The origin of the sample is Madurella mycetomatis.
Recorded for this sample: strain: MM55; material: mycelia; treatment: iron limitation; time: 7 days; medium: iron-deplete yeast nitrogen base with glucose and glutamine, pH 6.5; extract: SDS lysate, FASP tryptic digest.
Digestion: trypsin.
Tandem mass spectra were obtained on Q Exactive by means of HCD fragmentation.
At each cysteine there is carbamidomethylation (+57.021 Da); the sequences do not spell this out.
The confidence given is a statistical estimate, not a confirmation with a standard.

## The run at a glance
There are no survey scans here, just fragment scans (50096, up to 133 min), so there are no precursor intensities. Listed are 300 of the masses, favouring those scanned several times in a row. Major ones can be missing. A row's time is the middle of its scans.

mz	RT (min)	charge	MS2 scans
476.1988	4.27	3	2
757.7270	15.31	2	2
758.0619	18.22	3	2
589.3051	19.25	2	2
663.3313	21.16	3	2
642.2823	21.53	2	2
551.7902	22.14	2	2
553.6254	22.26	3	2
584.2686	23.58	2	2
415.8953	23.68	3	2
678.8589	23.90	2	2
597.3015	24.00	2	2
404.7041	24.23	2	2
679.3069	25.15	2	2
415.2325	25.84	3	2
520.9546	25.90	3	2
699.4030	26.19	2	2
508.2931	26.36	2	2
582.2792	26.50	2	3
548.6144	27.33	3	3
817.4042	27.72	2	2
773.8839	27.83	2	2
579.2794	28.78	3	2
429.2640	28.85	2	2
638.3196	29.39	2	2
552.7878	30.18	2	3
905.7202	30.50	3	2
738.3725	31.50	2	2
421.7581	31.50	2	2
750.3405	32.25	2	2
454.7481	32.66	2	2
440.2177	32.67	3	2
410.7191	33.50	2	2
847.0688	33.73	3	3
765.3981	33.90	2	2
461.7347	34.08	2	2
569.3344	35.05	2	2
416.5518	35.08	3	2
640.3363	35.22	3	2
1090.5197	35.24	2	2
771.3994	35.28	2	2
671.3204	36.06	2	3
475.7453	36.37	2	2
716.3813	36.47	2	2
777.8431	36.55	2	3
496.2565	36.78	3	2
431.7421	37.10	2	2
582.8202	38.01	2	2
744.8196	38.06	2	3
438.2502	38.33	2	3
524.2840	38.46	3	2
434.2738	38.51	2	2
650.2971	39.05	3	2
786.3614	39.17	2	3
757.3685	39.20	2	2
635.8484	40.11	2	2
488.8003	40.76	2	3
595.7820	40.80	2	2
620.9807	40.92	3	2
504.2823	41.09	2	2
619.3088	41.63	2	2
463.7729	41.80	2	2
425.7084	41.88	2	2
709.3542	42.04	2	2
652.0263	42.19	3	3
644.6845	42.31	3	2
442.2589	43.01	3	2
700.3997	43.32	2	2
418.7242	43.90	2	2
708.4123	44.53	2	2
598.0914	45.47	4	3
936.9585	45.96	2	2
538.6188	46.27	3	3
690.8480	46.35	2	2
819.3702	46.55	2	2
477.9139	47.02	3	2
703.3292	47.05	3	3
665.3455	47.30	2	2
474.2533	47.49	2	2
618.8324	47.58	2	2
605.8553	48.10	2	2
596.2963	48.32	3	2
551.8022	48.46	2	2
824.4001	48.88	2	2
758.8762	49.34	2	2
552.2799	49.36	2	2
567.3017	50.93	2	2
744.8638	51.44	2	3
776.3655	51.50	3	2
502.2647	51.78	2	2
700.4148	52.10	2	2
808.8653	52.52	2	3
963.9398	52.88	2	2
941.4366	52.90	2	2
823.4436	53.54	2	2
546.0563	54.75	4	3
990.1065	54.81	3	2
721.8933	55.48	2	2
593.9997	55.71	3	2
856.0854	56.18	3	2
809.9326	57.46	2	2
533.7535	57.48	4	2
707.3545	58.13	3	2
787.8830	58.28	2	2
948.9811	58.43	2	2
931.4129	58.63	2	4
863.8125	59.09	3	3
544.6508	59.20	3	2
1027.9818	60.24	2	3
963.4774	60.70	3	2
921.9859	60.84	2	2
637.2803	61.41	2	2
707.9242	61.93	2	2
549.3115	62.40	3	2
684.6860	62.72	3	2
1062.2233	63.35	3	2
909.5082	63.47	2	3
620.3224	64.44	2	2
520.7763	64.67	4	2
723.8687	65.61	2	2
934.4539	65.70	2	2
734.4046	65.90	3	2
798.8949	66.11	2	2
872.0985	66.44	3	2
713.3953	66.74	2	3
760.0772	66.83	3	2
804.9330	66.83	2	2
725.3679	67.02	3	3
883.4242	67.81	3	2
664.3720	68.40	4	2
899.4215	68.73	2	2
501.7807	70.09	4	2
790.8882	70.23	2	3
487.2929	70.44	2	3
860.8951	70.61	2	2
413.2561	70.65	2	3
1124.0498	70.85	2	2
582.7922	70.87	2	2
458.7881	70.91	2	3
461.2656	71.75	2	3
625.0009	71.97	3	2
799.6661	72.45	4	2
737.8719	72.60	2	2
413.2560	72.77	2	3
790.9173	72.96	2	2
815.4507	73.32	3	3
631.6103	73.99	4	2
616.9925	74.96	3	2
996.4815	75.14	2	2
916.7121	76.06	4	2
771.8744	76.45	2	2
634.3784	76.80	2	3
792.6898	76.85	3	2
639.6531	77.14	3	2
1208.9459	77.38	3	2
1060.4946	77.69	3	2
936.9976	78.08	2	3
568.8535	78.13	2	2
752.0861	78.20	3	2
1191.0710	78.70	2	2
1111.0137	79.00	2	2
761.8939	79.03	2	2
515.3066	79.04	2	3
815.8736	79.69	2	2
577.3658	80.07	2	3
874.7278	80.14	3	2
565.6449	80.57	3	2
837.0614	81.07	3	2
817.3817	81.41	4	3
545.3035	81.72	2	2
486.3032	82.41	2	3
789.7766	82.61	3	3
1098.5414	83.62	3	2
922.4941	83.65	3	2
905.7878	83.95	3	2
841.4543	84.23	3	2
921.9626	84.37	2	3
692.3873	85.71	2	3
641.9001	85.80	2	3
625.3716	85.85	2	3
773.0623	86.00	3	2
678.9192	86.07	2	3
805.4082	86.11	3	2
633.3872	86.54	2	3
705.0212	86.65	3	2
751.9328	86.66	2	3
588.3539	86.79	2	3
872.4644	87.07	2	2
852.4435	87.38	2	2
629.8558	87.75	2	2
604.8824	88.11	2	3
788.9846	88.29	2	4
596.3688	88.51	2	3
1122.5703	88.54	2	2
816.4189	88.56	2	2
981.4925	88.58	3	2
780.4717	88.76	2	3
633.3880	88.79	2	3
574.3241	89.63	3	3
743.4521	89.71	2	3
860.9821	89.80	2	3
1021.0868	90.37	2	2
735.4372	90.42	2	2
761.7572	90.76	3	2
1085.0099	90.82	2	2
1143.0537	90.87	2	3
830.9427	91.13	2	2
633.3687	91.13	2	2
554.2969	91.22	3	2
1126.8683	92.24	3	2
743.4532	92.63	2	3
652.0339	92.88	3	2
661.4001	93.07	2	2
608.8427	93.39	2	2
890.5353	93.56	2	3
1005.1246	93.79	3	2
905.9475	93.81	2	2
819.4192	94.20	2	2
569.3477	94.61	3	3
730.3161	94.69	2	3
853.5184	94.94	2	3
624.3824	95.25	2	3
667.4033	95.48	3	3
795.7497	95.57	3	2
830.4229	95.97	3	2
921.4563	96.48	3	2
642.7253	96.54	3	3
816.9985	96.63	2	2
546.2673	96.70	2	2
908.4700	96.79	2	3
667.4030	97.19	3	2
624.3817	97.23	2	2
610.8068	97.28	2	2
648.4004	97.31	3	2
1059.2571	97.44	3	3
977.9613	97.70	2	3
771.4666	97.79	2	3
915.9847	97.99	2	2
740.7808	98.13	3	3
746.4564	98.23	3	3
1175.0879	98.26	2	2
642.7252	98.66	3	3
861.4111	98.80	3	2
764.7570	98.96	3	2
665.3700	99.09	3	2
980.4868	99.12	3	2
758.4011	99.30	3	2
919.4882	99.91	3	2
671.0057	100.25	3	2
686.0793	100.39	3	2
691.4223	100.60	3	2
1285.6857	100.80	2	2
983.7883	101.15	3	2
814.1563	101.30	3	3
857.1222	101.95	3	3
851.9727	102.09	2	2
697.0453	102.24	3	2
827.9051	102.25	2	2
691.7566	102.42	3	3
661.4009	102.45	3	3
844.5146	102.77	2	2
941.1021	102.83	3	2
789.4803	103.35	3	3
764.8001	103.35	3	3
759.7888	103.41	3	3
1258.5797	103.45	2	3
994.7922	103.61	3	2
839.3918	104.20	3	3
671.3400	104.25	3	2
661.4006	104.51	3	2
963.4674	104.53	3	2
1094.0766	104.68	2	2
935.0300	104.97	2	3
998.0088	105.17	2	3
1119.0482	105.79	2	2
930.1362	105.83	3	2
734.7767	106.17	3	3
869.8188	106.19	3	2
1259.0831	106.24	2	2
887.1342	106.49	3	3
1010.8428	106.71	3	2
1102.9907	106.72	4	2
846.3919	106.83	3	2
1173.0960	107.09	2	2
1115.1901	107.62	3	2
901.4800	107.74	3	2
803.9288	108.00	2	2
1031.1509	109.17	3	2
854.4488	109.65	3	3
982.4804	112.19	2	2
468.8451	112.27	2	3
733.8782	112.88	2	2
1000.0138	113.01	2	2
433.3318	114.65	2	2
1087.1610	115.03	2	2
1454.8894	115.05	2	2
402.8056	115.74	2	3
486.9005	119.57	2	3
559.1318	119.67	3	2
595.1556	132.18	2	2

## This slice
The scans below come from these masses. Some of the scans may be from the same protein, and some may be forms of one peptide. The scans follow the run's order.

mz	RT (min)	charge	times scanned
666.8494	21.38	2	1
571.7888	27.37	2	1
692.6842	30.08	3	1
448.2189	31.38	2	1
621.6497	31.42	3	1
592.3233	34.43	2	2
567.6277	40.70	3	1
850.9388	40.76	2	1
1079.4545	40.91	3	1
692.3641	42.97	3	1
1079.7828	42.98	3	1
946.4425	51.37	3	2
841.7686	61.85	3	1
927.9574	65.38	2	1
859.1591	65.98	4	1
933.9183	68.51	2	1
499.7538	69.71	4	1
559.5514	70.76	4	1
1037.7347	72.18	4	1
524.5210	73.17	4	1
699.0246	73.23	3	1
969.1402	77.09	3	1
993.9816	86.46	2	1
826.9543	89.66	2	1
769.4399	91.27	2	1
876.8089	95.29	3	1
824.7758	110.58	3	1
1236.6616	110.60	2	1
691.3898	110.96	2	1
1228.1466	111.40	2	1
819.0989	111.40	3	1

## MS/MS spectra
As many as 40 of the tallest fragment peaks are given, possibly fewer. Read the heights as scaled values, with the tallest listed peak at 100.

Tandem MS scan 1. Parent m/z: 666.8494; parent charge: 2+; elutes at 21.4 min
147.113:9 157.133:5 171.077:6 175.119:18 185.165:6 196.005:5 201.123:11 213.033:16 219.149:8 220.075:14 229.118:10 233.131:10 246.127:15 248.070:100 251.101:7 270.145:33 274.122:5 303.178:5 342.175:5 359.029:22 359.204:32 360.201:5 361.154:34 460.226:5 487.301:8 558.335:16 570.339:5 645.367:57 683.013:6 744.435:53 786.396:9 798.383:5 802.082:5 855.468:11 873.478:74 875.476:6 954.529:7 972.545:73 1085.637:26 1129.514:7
Peaks accounted for: 175.119: y1, 201.123: internal VE-CO, 220.075: a2, 229.118: internal VE, 246.127: internal CI-CO, 248.070: b2, 274.122: internal CI, 342.175: y3-NH3, 359.204: y3, 361.154: b3, 460.226: b4, 487.301: y4, 558.335: y5, 645.367: y6, 744.435: y7, 855.468: y8-H2O, 873.478: y8, 954.529: y9-H2O, 972.545: y9, 1085.637: y10
Potential peptides:
1. SCIVEVSAKPSR: 99%
Protein: Acetolactate synthase small subunit, mitochondrial (MMYC01_201401, A0A175WCH9)

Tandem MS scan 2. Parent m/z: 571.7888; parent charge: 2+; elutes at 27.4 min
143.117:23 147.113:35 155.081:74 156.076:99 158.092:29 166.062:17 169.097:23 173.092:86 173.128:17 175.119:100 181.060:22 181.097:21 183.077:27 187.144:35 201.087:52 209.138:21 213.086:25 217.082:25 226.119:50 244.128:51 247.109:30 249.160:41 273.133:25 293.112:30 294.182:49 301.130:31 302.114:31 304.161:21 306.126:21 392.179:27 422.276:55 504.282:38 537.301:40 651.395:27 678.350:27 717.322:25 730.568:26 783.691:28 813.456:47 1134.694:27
Peaks accounted for: 147.113: y1, 173.092: a2, 183.077: b2-H2O, 201.087: b2, 294.182: y2, 392.179: internal YLD, 422.276: y3, 504.282: internal LDKF, 537.301: y4, 813.456: y6
Potential peptides:
1. EAEYLDKFK: 99%
Protein: Large ribosomal subunit protein mL44 (MMYC01_203684, A0A175W5Z7)

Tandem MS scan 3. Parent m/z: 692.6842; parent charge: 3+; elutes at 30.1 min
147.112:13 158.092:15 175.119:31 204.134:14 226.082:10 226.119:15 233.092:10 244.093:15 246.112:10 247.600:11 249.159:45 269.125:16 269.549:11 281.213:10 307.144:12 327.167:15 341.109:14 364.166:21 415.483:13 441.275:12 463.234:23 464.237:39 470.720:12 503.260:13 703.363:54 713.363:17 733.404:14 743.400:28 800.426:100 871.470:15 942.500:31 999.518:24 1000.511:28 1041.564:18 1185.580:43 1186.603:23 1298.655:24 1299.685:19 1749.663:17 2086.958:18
Peaks accounted for: 158.092: y1-NH3, 175.119: y1, 226.082: internal GEG-H2O, 244.093: internal GEG, 249.159: a2, 327.167: internal AAPS, 463.234: y9-NH3(2+), 503.260: y4, 703.363: y6, 800.426: y7, 871.470: y8, 942.500: y9, 999.518: y10, 1185.580: y12, 1298.655: y13
Potential peptides:
1. IYSGNDKLGEGAAPSLEQAR: 90%
Protein: Large ribosomal subunit protein mL44 (MMYC01_203684, A0A175W5Z7)

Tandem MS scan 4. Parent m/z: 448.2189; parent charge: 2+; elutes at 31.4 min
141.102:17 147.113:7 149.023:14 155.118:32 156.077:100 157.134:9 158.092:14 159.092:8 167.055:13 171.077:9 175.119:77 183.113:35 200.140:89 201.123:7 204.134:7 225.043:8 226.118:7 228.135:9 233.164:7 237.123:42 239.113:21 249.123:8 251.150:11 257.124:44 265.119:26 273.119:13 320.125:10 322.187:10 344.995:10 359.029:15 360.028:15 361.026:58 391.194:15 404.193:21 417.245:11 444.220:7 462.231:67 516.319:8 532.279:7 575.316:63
Peaks accounted for: 156.077: y1, 200.140: a2, 228.135: b2, 239.113: y2-H2O, 257.124: y2, 391.194: y6(2+), 404.193: y3
Potential peptides:
1. NITYFTH: 80%
2. DGFLATDR at M+1: 10%
Protein: Acetolactate synthase small subunit, mitochondrial (MMYC01_201401, A0A175WCH9), if the peptide is right

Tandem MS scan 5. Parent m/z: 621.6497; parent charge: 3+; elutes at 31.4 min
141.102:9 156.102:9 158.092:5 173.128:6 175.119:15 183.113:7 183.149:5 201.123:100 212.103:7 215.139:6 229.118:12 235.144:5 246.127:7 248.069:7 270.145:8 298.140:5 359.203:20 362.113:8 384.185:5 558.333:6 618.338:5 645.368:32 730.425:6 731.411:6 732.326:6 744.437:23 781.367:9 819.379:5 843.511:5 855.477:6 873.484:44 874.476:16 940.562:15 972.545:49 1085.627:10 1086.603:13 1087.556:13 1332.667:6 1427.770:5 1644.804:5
Against scan 1, this peptide measures about 530.24 Da heavier. Recurring here: that scan's y1, y3, y5, y6, y7, y8, y9 and y10.
Peaks accounted for: 158.092: y1-NH3, 175.119: y1, 201.123: a2, 229.118: b2, 235.144: y4-H2O(2+), 248.069: internal SC, 298.140: b3-H2O, 359.203: y3, 362.113: internal NSC, 558.333: y5, 645.368: y6, 744.437: y7, 855.477: y8-H2O, 873.484: y8, 972.545: y9, 1085.627: y10
Potential peptides:
1. DISTNSCIVEVSAKPSR: 99%
Protein: Acetolactate synthase small subunit, mitochondrial (MMYC01_201401, A0A175WCH9)

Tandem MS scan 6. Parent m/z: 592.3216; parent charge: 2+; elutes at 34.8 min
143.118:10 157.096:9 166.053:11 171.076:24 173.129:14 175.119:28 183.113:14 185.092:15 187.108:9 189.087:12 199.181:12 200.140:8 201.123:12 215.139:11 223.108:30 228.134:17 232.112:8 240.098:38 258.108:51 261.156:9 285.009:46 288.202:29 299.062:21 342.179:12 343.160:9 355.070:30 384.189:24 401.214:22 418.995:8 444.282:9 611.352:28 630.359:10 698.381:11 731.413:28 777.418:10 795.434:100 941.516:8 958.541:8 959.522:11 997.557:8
Peaks accounted for: 171.076: b2-H2O, 175.119: y1, 189.087: b2, 258.108: b3-H2O, 384.189: y3-NH3, 401.214: y3, 611.352: y5, 698.381: y6, 777.418: y7-H2O, 795.434: y7
Potential peptides:
1. STSLPSPLPER: 95%
Protein: Large ribosomal subunit protein mL44 (MMYC01_203684, A0A175W5Z7)

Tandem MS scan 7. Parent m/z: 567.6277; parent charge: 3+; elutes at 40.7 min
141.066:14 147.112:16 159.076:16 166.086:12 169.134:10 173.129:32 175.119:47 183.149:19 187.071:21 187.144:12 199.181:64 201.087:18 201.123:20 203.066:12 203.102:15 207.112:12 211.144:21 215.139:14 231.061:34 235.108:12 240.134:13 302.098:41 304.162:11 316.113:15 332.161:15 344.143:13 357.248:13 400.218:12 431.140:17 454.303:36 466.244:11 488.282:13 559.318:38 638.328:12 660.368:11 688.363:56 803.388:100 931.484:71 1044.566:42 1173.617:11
Peaks accounted for: 159.076: internal DA-CO, 175.119: y1, 187.071: internal DA, 199.181: a2, 201.087: internal AE, 203.066: internal DD-CO, 231.061: internal DD, 302.098: internal DDA, 304.162: y2, 316.113: internal DAE, 344.143: internal LDD, 400.218: y3-NH3, 431.140: internal DDAE, 466.244: y8(2+), 488.282: y4, 559.318: y5, 688.363: y6, 803.388: y7, 931.484: y8, 1044.566: y9, 1173.617: y10
Potential peptides:
1. LLDDAELKDEAALER: 99%
Protein: Actin-like protein arp5 (MMYC01_204811, A0A175W782)

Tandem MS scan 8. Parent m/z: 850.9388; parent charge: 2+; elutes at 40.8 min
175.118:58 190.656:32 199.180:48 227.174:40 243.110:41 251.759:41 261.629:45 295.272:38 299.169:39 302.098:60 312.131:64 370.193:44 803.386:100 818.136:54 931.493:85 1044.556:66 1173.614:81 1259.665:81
Same neutral mass as scan 7, in a different charge state and at about the same time. Recurring here: that scan's y1, y7, y8, y9 and y10.
Peaks accounted for: 175.118: y1, 199.180: a2, 227.174: b2, 302.098: internal DDA, 803.386: y7, 931.493: y8, 1044.556: y9, 1173.614: y10
Potential peptides:
1. LLDDAELKDEAALER: 90%
Protein: Actin-like protein arp5 (MMYC01_204811, A0A175W782)

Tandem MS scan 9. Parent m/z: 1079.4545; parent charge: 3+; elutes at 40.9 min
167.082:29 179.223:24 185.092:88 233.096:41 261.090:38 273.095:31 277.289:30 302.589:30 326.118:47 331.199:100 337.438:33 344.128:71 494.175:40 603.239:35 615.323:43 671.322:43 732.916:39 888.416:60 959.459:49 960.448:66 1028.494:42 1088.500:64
Peaks accounted for: 167.082: internal PS-H2O, 185.092: internal PS, 233.096: a2, 261.090: b2, 331.199: y3, 344.128: b3-H2O, 615.323: y5, 888.416: y8, 959.459: y9, 1088.500: y10
Potential peptides:
1. EMTAEDGAEGANGQETGNGSLEEAASDFHPSK: 60%
2. something unlisted: 40%
Protein: Acetolactate synthase small subunit, mitochondrial (MMYC01_201401, A0A175WCH9), if the peptide is right

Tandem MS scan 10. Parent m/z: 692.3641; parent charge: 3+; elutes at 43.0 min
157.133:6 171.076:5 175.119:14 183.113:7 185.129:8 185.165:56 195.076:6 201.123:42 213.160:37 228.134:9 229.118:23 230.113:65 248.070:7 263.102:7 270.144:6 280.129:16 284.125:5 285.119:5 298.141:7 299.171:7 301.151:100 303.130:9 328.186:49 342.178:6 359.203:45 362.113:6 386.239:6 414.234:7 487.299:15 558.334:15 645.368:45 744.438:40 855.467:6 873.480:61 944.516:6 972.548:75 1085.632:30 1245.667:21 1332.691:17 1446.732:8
Relative to scan 5, this peptide measures about 212.14 Da heavier. Recurring here: that scan's y1, y3, y5, y6, y7, y8, y9 and y10.
Peaks accounted for: 175.119: y1, 183.113: internal IS-H2O, 185.165: a2, 201.123: internal IS, 213.160: b2, 229.118: internal LD, 248.070: internal SC, 285.119: internal STN-H2O, 303.130: internal STN, 328.186: b3, 342.178: y3-NH3, 359.203: y3, 362.113: internal NSC, 386.239: internal VSAK, 487.299: y4, 558.334: y5, 645.368: y6, 744.438: y7, 855.467: y8-H2O, 873.480: y8, 972.548: y9, 1085.632: y10, 1245.667: y11, 1332.691: y12, 1446.732: y13
Potential peptides:
1. VLDISTNSCIVEVSAKPSR: 99%
Protein: Acetolactate synthase small subunit, mitochondrial (MMYC01_201401, A0A175WCH9)

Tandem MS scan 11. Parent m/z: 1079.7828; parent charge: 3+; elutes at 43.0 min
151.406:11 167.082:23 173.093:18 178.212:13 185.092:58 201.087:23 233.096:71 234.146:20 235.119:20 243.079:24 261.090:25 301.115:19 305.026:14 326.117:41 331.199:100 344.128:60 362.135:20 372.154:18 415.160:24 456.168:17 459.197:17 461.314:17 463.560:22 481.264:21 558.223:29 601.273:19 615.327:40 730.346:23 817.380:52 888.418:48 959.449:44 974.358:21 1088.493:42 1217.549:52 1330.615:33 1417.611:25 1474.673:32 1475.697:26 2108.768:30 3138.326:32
Peaks accounted for: 167.082: internal PS-H2O, 173.093: internal TA, 185.092: internal PS, 201.087: internal AE, 233.096: a2, 234.146: y2, 235.119: internal HP, 243.079: b2-H2O, 261.090: b2, 331.199: y3, 344.128: b3-H2O, 362.135: b3, 415.160: b4-H2O, 615.327: y5, 730.346: y6, 817.380: y7, 888.418: y8, 959.449: y9, 1088.493: y10, 1217.549: y11, 1330.615: y12, 1474.673: y14
Potential peptides:
1. EMTAEDGAEGANGQETGN[+0.9840]GSLEEAASDFHPSK: 50%
2. EMTAEDGAEGAN[+0.9840]GQETGNGSLEEAASDFHPSK: 40%
3. something unlisted: 10%
Protein: Acetolactate synthase small subunit, mitochondrial (MMYC01_201401, A0A175WCH9)

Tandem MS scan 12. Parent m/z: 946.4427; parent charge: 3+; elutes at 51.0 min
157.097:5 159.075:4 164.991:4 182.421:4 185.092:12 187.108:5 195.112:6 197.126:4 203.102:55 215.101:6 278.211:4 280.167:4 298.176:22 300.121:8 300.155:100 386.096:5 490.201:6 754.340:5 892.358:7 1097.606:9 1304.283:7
Peaks accounted for: 157.097: a2, 159.075: internal AS, 185.092: b2, 187.108: internal DV-CO, 195.112: internal PP, 203.102: y2, 215.101: internal DV, 280.167: b3-H2O, 298.176: b3, 300.155: y3, 754.340: b14-NH3(2+)
Potential peptides:
1. SPLYGPDEDAHVKDADDVVDASQLPPS: 60%
2. something unlisted: 40%
Protein: Acetolactate synthase small subunit, mitochondrial (MMYC01_201401, A0A175WCH9), if the peptide is right

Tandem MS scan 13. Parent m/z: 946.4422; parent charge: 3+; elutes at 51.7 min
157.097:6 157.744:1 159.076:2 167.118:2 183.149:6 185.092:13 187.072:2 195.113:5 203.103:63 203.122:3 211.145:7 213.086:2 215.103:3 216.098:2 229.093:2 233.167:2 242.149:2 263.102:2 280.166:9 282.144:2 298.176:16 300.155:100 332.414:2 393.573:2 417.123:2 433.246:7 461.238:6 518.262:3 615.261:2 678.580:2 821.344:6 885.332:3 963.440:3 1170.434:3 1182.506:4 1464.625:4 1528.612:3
Peaks accounted for: 157.097: a2, 159.076: internal AS, 167.118: internal PP-CO, 183.149: internal PL-CO, 185.092: b2, 187.072: internal DA, 195.113: internal PP, 203.103: y2, 211.145: internal PL, 213.086: internal PD, 215.103: internal DV, 216.098: internal SQ, 242.149: internal QL, 280.166: b3-H2O, 282.144: y3-H2O, 298.176: b3, 300.155: y3, 417.123: internal DADD, 433.246: a4, 461.238: b4, 518.262: b5, 1182.506: b11
Potential peptides:
1. SPLYGPDEDAHVKDADDVVDASQLPPS: 90%
Protein: Acetolactate synthase small subunit, mitochondrial (MMYC01_201401, A0A175WCH9)

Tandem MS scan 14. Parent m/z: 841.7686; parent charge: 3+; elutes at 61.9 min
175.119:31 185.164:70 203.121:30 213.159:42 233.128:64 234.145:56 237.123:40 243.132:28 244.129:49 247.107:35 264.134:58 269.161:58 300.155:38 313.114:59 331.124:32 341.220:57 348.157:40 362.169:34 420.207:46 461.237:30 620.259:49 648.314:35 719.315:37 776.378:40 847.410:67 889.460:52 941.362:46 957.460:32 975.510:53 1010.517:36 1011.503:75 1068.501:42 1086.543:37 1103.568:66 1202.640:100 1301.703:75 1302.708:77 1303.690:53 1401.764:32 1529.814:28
Peaks accounted for: 175.119: y1, 185.164: a2, 213.159: b2, 341.220: b3, 362.169: internal PYT, 620.259: internal PYTEE, 847.410: y7, 975.510: y8, 1010.517: y17(2+), 1086.543: y9-NH3, 1103.568: y9, 1202.640: y10, 1301.703: y11, 1302.708: y11 13C, 1529.814: y13
Potential peptides:
1. IVQYPYTEEVVVQKTEEELAR: 99%
Protein: Actin-like protein arp5 (MMYC01_204811, A0A175W782)

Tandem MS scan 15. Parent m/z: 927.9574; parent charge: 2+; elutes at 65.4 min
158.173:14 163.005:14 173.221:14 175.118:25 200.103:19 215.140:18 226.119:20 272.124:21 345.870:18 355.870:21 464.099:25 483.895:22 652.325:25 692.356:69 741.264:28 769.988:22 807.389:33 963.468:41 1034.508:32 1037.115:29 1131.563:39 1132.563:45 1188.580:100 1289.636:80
Peaks accounted for: 175.118: y1, 215.140: b2, 226.119: internal GPA, 272.124: internal GVD, 692.356: y6, 807.389: y7, 963.468: y9, 1034.508: y10, 1131.563: y11, 1132.563: y11 13C, 1188.580: y12, 1289.636: y13
Potential peptides:
1. ITTSYTGPAGVDMAALMR: 99%
Protein: Mitochondrial import receptor subunit TOM20 (MMYC01_200157, A0A150ASG7)

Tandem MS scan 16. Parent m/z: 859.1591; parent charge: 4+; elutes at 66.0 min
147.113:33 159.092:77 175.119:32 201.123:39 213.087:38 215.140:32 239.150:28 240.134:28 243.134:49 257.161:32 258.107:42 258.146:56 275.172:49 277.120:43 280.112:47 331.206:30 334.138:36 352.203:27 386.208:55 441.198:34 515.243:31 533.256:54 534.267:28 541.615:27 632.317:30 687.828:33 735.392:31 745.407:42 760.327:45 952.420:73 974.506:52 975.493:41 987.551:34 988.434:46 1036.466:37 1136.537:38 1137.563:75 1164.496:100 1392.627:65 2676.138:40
Peaks accounted for: 147.113: y1, 159.092: immonium W, 213.087: internal DP, 215.140: internal IE-CO, 243.134: internal IE, 257.161: y2-H2O, 258.107: b3, 258.146: y2-NH3, 275.172: y2, 277.120: internal EF, 386.208: y3-H2O, 441.198: internal DPDL, 515.243: y4-H2O, 533.256: y4, 632.317: y5, 745.407: y6, 952.420: b8, 1164.496: b10, 1392.627: b12
Potential peptides:
1. GAEFFERDPDLDQAWIEQHQQFLVEEQK at M+1: 90%
Protein: DNA topoisomerase I (MMYC01_200550, A0A175WIZ4)

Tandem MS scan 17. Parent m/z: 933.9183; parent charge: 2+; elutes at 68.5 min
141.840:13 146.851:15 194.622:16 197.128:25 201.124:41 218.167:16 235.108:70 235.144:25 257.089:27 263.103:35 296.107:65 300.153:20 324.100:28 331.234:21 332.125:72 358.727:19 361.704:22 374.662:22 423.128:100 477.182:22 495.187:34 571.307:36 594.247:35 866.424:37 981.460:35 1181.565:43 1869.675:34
Peaks accounted for: 201.124: y2-NH3, 235.108: a2, 263.103: b2, 296.107: internal CY-CO, 324.100: internal CY, 331.234: y3, 423.128: b3, 571.307: y5-NH3, 866.424: y7, 981.460: y8, 1181.565: y10
Potential peptides:
1. DFCYVSLDYDQELAK at M+1: 90%
Protein: Actin-like protein arp5 (MMYC01_204811, A0A175W782)

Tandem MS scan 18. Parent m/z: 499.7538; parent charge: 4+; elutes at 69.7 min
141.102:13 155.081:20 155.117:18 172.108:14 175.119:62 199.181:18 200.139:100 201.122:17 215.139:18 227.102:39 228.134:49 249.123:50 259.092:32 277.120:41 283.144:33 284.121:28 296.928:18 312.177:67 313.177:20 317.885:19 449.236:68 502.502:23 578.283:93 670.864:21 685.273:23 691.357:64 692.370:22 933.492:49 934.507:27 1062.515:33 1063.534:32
Peaks accounted for: 155.081: internal GP, 175.119: y1, 200.139: a2, 227.102: internal PE, 228.134: b2, 249.123: internal FE-CO, 259.092: internal EE, 277.120: internal FE, 312.177: y2, 449.236: y3, 578.283: y4, 691.357: y5, 933.492: y7, 1062.515: y8
Potential peptides:
1. NILGPEYFEELLEHHR: 99%
Protein: Acetolactate synthase small subunit, mitochondrial (MMYC01_201401, A0A175WCH9)

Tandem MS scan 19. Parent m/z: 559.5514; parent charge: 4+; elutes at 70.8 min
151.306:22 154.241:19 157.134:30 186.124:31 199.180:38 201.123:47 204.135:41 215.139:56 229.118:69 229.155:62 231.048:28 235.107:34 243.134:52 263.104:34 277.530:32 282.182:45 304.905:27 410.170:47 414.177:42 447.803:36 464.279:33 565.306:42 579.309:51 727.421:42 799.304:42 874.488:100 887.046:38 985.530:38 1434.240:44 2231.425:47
Peaks accounted for: 186.124: y2-H2O, 204.135: y2, 414.177: b3, 464.279: y4, 579.309: y5
Potential peptides:
1. FEHVTLREPSTVIFDFLGK: 60%
2. something unlisted: 40%
Protein: DNA topoisomerase I (MMYC01_200550, A0A175WIZ4), if the peptide is right

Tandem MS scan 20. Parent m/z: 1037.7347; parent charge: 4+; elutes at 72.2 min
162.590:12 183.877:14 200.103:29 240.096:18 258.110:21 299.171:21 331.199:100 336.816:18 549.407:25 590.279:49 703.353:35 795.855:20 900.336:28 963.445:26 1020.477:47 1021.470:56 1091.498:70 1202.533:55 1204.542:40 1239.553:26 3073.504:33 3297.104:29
Peaks accounted for: 200.103: b2, 240.096: internal EQ-H2O, 258.110: internal EQ, 299.171: b3, 331.199: y3, 590.279: y6, 703.353: y7, 963.445: y9, 1020.477: y10, 1091.498: y11, 1202.533: y12-NH3, 1204.542: b11
Potential peptides:
1. QAVDEAKEEGFPSSAEEKEAYFLEQIQAGEMLGSDPSK at M+3: 50%
2. QAVDEAKEEGFPSSAEEKEAYFLEQ[+0.9840]IQAGEMLGSDPSK at M+2: 5%
3. something unlisted: 45%
Protein: Mitochondrial import receptor subunit TOM20 (MMYC01_200157, A0A150ASG7), if the peptide is right

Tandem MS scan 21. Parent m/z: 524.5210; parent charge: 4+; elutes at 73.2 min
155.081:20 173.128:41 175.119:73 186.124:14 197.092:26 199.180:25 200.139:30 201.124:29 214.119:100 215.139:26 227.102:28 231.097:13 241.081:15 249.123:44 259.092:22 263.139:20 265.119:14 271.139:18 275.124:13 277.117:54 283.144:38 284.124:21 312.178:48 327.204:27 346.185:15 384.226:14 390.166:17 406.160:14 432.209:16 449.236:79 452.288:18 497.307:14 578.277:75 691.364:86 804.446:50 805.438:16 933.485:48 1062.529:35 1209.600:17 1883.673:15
Relative to scan 18, this peptide measures about 99.07 Da heavier. Shared peaks include that scan's y1, y2, y3, y4, y5, y7 and y8. Shifted by that mass: scan 18's b2 to 327.204 (b3 here).
Peaks accounted for: 155.081: internal GP, 175.119: y1, 186.124: a2, 197.092: b2-NH3, 214.119: b2, 227.102: internal PE, 231.097: internal EE-CO, 241.081: internal EE-H2O, 249.123: internal FE-CO, 259.092: internal EE, 275.124: internal HH, 277.117: internal FE, 284.124: internal GPE, 312.178: y2, 327.204: b3, 346.185: y5(2+), 390.166: internal PEY, 406.160: internal FEE, 432.209: y3-NH3, 449.236: y3, 497.307: b5, 578.277: y4, 691.364: y5, 804.446: y6, 933.485: y7, 1062.529: y8, 1209.600: y9
Potential peptides:
1. VNILGPEYFEELLEHHR: 99%
Protein: Acetolactate synthase small subunit, mitochondrial (MMYC01_201401, A0A175WCH9)

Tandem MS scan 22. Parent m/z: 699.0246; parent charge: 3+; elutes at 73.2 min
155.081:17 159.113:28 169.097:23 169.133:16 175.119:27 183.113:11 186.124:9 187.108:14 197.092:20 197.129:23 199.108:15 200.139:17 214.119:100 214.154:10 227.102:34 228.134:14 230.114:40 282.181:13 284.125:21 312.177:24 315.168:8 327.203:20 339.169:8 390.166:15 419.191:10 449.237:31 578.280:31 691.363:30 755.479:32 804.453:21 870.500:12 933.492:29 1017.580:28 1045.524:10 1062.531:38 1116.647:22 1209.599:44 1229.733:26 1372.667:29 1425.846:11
Same neutral mass as scan 21, in a different charge state and at about the same time. The peaks in common include that scan's y2, y3, y4, y5, y6, y7, y8 and y9.
Peaks accounted for: 155.081: internal GP, 175.119: y1, 186.124: a2, 197.092: b2-NH3, 199.108: internal PE-CO, 200.139: internal NI-CO, 214.119: b2, 227.102: internal PE, 228.134: internal NI, 284.125: internal GPE, 312.177: y2, 327.203: b3, 390.166: internal PEY, 449.237: y3, 578.280: y4, 691.363: y5, 804.453: y6, 933.492: y7, 1062.531: y8, 1209.599: y9, 1372.667: y10
Potential peptides:
1. VNILGPEYFEELLEHHR: 99%
Protein: Acetolactate synthase small subunit, mitochondrial (MMYC01_201401, A0A175WCH9)

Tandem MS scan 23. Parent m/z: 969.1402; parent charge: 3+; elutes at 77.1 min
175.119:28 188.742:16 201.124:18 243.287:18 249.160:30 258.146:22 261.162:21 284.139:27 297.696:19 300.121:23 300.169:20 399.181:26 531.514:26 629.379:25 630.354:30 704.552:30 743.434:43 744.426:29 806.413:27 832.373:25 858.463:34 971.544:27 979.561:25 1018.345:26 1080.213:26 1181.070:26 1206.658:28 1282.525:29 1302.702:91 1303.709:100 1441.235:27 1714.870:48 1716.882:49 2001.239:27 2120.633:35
Peaks accounted for: 175.119: y1, 399.181: b4, 630.354: y6, 743.434: y7, 858.463: y8, 971.544: y9, 1302.702: y12, 1303.709: y12 13C, 1714.870: y15
Potential peptides:
1. VPSDMQSEDAKPWEPAYIDIGEIVGR at M+3: 90%
Protein: Large ribosomal subunit protein mL44 (MMYC01_203684, A0A175W5Z7)

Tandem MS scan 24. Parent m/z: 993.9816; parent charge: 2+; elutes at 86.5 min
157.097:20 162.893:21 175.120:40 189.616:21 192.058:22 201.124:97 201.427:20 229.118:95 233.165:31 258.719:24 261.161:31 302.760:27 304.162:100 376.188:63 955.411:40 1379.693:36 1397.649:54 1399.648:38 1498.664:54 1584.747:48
Peaks accounted for: 175.120: y1, 201.124: a2, 229.118: b2, 233.165: internal IF-CO, 261.161: internal IF, 304.162: y2, 376.188: b3, 955.411: y7, 1397.649: y12, 1498.664: y13
Potential peptides:
1. DIFLTGGNTLFQNFDER: 90%
Protein: Actin-like protein arp5 (MMYC01_204811, A0A175W782)

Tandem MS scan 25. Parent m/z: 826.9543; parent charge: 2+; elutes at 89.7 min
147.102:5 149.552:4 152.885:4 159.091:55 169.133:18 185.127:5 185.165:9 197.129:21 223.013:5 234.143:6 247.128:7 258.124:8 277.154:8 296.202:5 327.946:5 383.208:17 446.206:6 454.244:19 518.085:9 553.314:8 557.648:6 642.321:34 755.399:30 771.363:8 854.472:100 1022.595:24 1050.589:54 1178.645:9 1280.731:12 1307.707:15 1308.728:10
Peaks accounted for: 159.091: immonium W, 169.133: internal VP-CO, 197.129: internal VP, 247.128: y2, 258.124: internal WA, 383.208: internal PVW, 454.244: internal PVWA, 553.314: internal PVWAV, 642.321: b5, 755.399: b6, 854.472: b7, 1022.595: a9, 1050.589: b9, 1307.707: b11
Potential peptides:
1. RQLEDLVPVWAVLD: 90%
Protein: Acetolactate synthase small subunit, mitochondrial (MMYC01_201401, A0A175WCH9)

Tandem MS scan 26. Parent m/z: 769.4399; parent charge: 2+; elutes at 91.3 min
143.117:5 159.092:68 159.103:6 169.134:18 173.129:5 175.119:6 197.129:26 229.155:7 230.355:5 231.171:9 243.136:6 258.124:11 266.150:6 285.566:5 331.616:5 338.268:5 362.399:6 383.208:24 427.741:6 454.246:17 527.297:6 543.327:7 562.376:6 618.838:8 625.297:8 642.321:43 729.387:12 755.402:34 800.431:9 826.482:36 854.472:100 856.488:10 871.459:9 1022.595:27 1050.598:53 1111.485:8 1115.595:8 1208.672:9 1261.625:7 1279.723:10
Against scan 25, the neutral mass is about 115.03 Da lighter. Recurring here: that scan's b5, b6, b7 and b9.
Peaks accounted for: 159.092: immonium W, 169.134: internal VP-CO, 197.129: internal VP, 231.171: y2, 243.136: internal LE, 258.124: internal WA, 383.208: internal PVW, 427.741: b7(2+), 454.246: internal PVWA, 527.297: b4, 618.838: b10(2+), 625.297: b5-NH3, 642.321: b5, 755.402: b6, 826.482: a7, 854.472: b7, 1022.595: a9, 1050.598: b9
Potential peptides:
1. RQLEDLVPVWAVL: 99%
Protein: Acetolactate synthase small subunit, mitochondrial (MMYC01_201401, A0A175WCH9)

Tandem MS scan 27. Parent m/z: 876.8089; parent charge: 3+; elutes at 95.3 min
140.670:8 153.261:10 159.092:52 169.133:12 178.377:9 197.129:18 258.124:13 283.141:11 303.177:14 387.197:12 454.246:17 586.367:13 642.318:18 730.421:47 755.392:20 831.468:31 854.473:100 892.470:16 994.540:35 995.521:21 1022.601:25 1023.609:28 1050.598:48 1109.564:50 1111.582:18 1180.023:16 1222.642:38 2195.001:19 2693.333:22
Against scan 25, the neutral mass is about 975.51 Da heavier. Shared peaks include scan 25's b5, b7 and b9. Moved by the same mass: scan 25's y2 to 1222.642 (y11 here).
Peaks accounted for: 159.092: immonium W, 169.133: internal VP-CO, 197.129: internal VP, 258.124: internal WA, 303.177: y2, 454.246: internal PVWA, 586.367: y5, 642.318: b5, 730.421: y7, 831.468: y8, 854.473: b7, 994.540: y9, 1022.601: a9, 1023.609: a9 13C, 1050.598: b9, 1109.564: y10, 1222.642: y11
Potential peptides:
1. RQLEDLVPVWAVLDYTGSALVQR: 99%
Protein: Acetolactate synthase small subunit, mitochondrial (MMYC01_201401, A0A175WCH9)

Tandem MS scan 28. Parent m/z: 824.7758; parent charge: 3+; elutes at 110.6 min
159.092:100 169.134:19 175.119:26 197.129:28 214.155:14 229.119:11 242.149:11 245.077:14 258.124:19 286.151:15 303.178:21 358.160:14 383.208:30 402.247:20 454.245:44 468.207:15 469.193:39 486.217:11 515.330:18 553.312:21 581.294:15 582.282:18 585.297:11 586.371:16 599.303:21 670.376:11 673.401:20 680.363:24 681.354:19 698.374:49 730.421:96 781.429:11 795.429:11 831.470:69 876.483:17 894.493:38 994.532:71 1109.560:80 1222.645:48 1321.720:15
Compared with scan 27, this peptide measures about 156.10 Da lighter. Shared peaks include that scan's y2, y5, y7, y8, y9, y10 and y11. Shifted by that mass: scan 27's b5 to 486.217 (b4 here), b7 to 698.374 (b6 here), b9 to 894.493 (b8 here).
Peaks accounted for: 159.092: immonium W, 169.134: internal VP-CO, 175.119: y1, 197.129: internal VP, 214.155: a2, 229.119: internal DL, 242.149: b2, 245.077: internal ED, 258.124: internal WA, 286.151: y2-NH3, 303.178: y2, 358.160: internal LED, 383.208: internal PVW, 402.247: y3, 454.245: internal PVWA, 468.207: b4-H2O, 469.193: b4-NH3, 486.217: b4, 515.330: y4, 553.312: internal PVWAV, 581.294: b5-H2O, 582.282: b5-NH3, 586.371: y5, 599.303: b5, 670.376: a6, 673.401: y6, 680.363: b6-H2O, 698.374: b6, 730.421: y7, 795.429: b7, 831.470: y8, 876.483: b8-H2O, 894.493: b8, 994.532: y9, 1109.560: y10, 1222.645: y11, 1321.720: y12
Potential peptides:
1. QLEDLVPVWAVLDYTGSALVQR: 99%
Protein: Acetolactate synthase small subunit, mitochondrial (MMYC01_201401, A0A175WCH9)

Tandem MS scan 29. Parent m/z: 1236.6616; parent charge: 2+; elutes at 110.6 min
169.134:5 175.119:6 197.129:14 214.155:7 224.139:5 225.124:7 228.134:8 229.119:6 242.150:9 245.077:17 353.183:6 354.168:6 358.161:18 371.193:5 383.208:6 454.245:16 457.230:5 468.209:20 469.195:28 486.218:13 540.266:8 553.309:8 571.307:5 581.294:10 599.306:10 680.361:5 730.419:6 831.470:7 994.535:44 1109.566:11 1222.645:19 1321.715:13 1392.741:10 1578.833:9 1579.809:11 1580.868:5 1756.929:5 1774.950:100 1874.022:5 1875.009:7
The same neutral mass as scan 28, in a different charge state and at about the same time. Shared peaks include that scan's b5, y1, y7, y8, y9, y10, y11 and y12.
Peaks accounted for: 169.134: internal VP-CO, 175.119: y1, 197.129: internal VP, 214.155: a2, 224.139: b2-H2O, 225.124: b2-NH3, 228.134: internal VQ, 229.119: internal DL, 242.150: b2, 245.077: internal ED, 353.183: b3-H2O, 354.168: b3-NH3, 358.161: internal LED, 371.193: b3, 383.208: internal PVW, 454.245: internal PVWA, 457.230: internal EDLV, 468.209: b4-H2O, 469.195: b4-NH3, 486.218: b4, 571.307: a5, 581.294: b5-H2O, 599.306: b5, 680.361: b6-H2O, 730.419: y7, 831.470: y8, 994.535: y9, 1109.566: y10, 1222.645: y11, 1321.715: y12, 1392.741: y13, 1578.833: y14, 1756.929: y16-H2O, 1774.950: y16, 1874.022: y17, 1875.009: y17 13C
Potential peptides:
1. QLEDLVPVWAVLDYTGSALVQR: 99%
Protein: Acetolactate synthase small subunit, mitochondrial (MMYC01_201401, A0A175WCH9)

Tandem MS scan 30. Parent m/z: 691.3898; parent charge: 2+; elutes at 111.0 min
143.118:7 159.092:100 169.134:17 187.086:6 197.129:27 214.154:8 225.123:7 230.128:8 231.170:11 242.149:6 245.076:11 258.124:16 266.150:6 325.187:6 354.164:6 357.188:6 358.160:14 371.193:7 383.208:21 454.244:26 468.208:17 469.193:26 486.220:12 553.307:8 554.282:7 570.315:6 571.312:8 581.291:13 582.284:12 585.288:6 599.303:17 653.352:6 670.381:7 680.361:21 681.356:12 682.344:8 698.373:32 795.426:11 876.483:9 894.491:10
Relative to scan 26, this peptide measures about 156.10 Da lighter. Shared peaks include scan 26's y2. Moved by the same mass: that scan's b4 to 371.193 (b3 here), b5 to 486.220 (b4 here), b6 to 599.303 (b5 here), b7 to 698.373 (b6 here), b9 to 894.491 (b8 here).
Peaks accounted for: 159.092: immonium W, 169.134: internal VP-CO, 197.129: internal VP, 214.154: a2, 225.123: b2-NH3, 230.128: internal WA-CO, 231.170: y2, 242.149: b2, 245.076: internal ED, 258.124: internal WA, 354.164: b3-NH3, 358.160: internal LED, 371.193: b3, 383.208: internal PVW, 454.244: internal PVWA, 468.208: b4-H2O, 469.193: b4-NH3, 486.220: b4, 571.312: a5, 581.291: b5-H2O, 599.303: b5, 670.381: a6, 680.361: b6-H2O, 698.373: b6, 795.426: b7, 876.483: b8-H2O, 894.491: b8
Potential peptides:
1. QLEDLVPVWAVL: 99%
Protein: Acetolactate synthase small subunit, mitochondrial (MMYC01_201401, A0A175WCH9)

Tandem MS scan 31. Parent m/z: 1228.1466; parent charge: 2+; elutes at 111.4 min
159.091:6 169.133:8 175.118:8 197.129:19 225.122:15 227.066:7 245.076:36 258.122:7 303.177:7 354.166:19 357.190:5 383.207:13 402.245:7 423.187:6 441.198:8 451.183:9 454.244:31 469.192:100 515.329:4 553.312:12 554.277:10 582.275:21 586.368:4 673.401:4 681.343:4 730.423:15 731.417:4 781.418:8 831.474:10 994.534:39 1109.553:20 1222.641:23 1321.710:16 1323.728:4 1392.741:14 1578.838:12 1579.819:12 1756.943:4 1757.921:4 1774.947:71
Relative to scan 28, the neutral mass is about 17.03 Da lighter. Shared peaks include scan 28's y5, y6, y7, y8, y9, y10, y11 and y12. Moved by the same mass: scan 28's b2 to 225.122, b4 to 469.192, b5 to 582.275, b6 to 681.343.
Peaks accounted for: 159.091: immonium W, 175.118: y1, 197.129: a2, 225.122: b2, 227.066: internal ED-H2O, 245.076: internal ED, 258.122: internal WA, 303.177: y2, 354.166: b3, 357.190: internal VWA, 383.207: internal PVW, 402.245: y3, 441.198: a4, 451.183: b4-H2O, 454.244: internal PVWA, 469.192: b4, 515.329: y4, 553.312: internal PVWAV, 582.275: b5, 586.368: y5, 673.401: y6, 681.343: b6, 730.423: y7, 831.474: y8, 994.534: y9, 1109.553: y10, 1222.641: y11, 1321.710: y12, 1392.741: y13, 1578.838: y14, 1756.943: y16-H2O, 1757.921: y16-NH3, 1774.947: y16
Potential peptides:
1. [-17.0265]-QLEDLVPVWAVLDYTGSALVQR: 99%
Protein: Acetolactate synthase small subunit, mitochondrial (MMYC01_201401, A0A175WCH9)

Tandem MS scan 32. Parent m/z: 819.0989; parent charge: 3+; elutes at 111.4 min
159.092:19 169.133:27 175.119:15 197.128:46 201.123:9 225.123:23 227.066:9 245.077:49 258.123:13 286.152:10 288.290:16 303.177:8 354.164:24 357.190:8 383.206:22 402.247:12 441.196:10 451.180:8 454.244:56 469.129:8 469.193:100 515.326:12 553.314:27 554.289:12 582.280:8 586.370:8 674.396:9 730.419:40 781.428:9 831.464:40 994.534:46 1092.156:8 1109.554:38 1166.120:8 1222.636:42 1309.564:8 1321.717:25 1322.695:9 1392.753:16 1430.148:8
Same neutral mass as scan 31, in a different charge state and at about the same time. The peaks in common include scan 31's y5, y7, y8, y9, y10, y11, y12 and y13.
Peaks accounted for: 159.092: immonium W, 175.119: y1, 197.128: a2, 225.123: b2, 227.066: internal ED-H2O, 245.077: internal ED, 258.123: internal WA, 286.152: y2-NH3, 303.177: y2, 354.164: b3, 357.190: internal VWA, 383.206: internal PVW, 402.247: y3, 441.196: a4, 451.180: b4-H2O, 454.244: internal PVWA, 469.193: b4, 515.326: y4, 553.314: internal PVWAV, 582.280: b5, 586.370: y5, 730.419: y7, 831.464: y8, 994.534: y9, 1109.554: y10, 1222.636: y11, 1321.717: y12, 1392.753: y13
Potential peptides:
1. [-17.0265]-QLEDLVPVWAVLDYTGSALVQR: 99%
Protein: Acetolactate synthase small subunit, mitochondrial (MMYC01_201401, A0A175WCH9)

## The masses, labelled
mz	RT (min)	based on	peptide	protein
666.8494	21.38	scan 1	SCIVEVSAKPSR	Acetolactate synthase small subunit, mitochondrial (A0A175WCH9)
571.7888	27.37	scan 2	EAEYLDKFK	Large ribosomal subunit protein mL44 (A0A175W5Z7)
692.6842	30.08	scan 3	IYSGNDKLGEGAAPSLEQAR	Large ribosomal subunit protein mL44 (A0A175W5Z7)
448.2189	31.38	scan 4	NITYFTH (uncertain)	Acetolactate synthase small subunit, mitochondrial (A0A175WCH9), if the peptide is right
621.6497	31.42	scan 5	DISTNSCIVEVSAKPSR	Acetolactate synthase small subunit, mitochondrial (A0A175WCH9)
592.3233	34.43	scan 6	STSLPSPLPER	Large ribosomal subunit protein mL44 (A0A175W5Z7)
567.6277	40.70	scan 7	LLDDAELKDEAALER	Actin-like protein arp5 (A0A175W782)
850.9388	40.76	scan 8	LLDDAELKDEAALER	Actin-like protein arp5 (A0A175W782)
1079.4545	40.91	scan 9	EMTAEDGAEGANGQETGNGSLEEAASDFHPSK (uncertain)	Acetolactate synthase small subunit, mitochondrial (A0A175WCH9), if the peptide is right
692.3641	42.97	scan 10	VLDISTNSCIVEVSAKPSR	Acetolactate synthase small subunit, mitochondrial (A0A175WCH9)
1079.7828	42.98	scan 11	EMTAEDGAEGANGQETGN[+0.9840]GSLEEAASDFHPSK (uncertain)	Acetolactate synthase small subunit, mitochondrial (A0A175WCH9)
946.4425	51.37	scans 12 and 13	SPLYGPDEDAHVKDADDVVDASQLPPS	Acetolactate synthase small subunit, mitochondrial (A0A175WCH9)
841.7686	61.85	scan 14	IVQYPYTEEVVVQKTEEELAR	Actin-like protein arp5 (A0A175W782)
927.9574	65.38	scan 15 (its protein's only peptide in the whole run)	ITTSYTGPAGVDMAALMR	Mitochondrial import receptor subunit TOM20 (A0A150ASG7) (rests on one peptide)
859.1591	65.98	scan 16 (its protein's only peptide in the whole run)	GAEFFERDPDLDQAWIEQHQQFLVEEQK at M+1	DNA topoisomerase I (A0A175WIZ4) (rests on one peptide)
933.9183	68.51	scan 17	DFCYVSLDYDQELAK at M+1	Actin-like protein arp5 (A0A175W782)
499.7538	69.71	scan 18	NILGPEYFEELLEHHR	Acetolactate synthase small subunit, mitochondrial (A0A175WCH9)
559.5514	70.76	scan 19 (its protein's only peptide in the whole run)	FEHVTLREPSTVIFDFLGK (uncertain)	DNA topoisomerase I (A0A175WIZ4), if the peptide is right (rests on one peptide)
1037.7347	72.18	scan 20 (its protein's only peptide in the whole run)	QAVDEAKEEGFPSSAEEKEAYFLEQIQAGEMLGSDPSK at M+3 (uncertain)	Mitochondrial import receptor subunit TOM20 (A0A150ASG7), if the peptide is right (rests on one peptide)
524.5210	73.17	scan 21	VNILGPEYFEELLEHHR	Acetolactate synthase small subunit, mitochondrial (A0A175WCH9)
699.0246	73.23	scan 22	VNILGPEYFEELLEHHR	Acetolactate synthase small subunit, mitochondrial (A0A175WCH9)
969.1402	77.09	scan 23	VPSDMQSEDAKPWEPAYIDIGEIVGR at M+3	Large ribosomal subunit protein mL44 (A0A175W5Z7)
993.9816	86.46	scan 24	DIFLTGGNTLFQNFDER	Actin-like protein arp5 (A0A175W782)
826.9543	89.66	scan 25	RQLEDLVPVWAVLD	Acetolactate synthase small subunit, mitochondrial (A0A175WCH9)
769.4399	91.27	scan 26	RQLEDLVPVWAVL	Acetolactate synthase small subunit, mitochondrial (A0A175WCH9)
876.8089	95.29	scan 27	RQLEDLVPVWAVLDYTGSALVQR	Acetolactate synthase small subunit, mitochondrial (A0A175WCH9)
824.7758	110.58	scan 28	QLEDLVPVWAVLDYTGSALVQR	Acetolactate synthase small subunit, mitochondrial (A0A175WCH9)
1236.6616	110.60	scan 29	QLEDLVPVWAVLDYTGSALVQR	Acetolactate synthase small subunit, mitochondrial (A0A175WCH9)
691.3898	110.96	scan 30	QLEDLVPVWAVL	Acetolactate synthase small subunit, mitochondrial (A0A175WCH9)
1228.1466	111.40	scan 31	[-17.0265]-QLEDLVPVWAVLDYTGSALVQR	Acetolactate synthase small subunit, mitochondrial (A0A175WCH9)
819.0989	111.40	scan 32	[-17.0265]-QLEDLVPVWAVLDYTGSALVQR	Acetolactate synthase small subunit, mitochondrial (A0A175WCH9)

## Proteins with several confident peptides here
- Scans 1, 5, 10, 11, 13, 18, 21, 22, 25, 26, 27, 28, 29, 30, 31 and 32: 12 peptides of Acetolactate synthase small subunit, mitochondrial (MMYC01_201401, A0A175WCH9). These scans cover residues 147-169, 176-224, 252-270 and 297-323 of its 323 residues. Scans 4, 9 and 12 may belong here too.
- Scans 2, 3, 6 and 23: 4 peptides of Large ribosomal subunit protein mL44 (MMYC01_203684, A0A175W5Z7). These scans cover residues 78-88, 218-226, 356-375 and 397-422 of its 422 residues.
- Scans 7, 8, 14, 17 and 24: 4 peptides of Actin-like protein arp5 (MMYC01_204811, A0A175W782). These scans cover residues 266-280, 293-313, 365-379 and 680-696 of its 764 residues.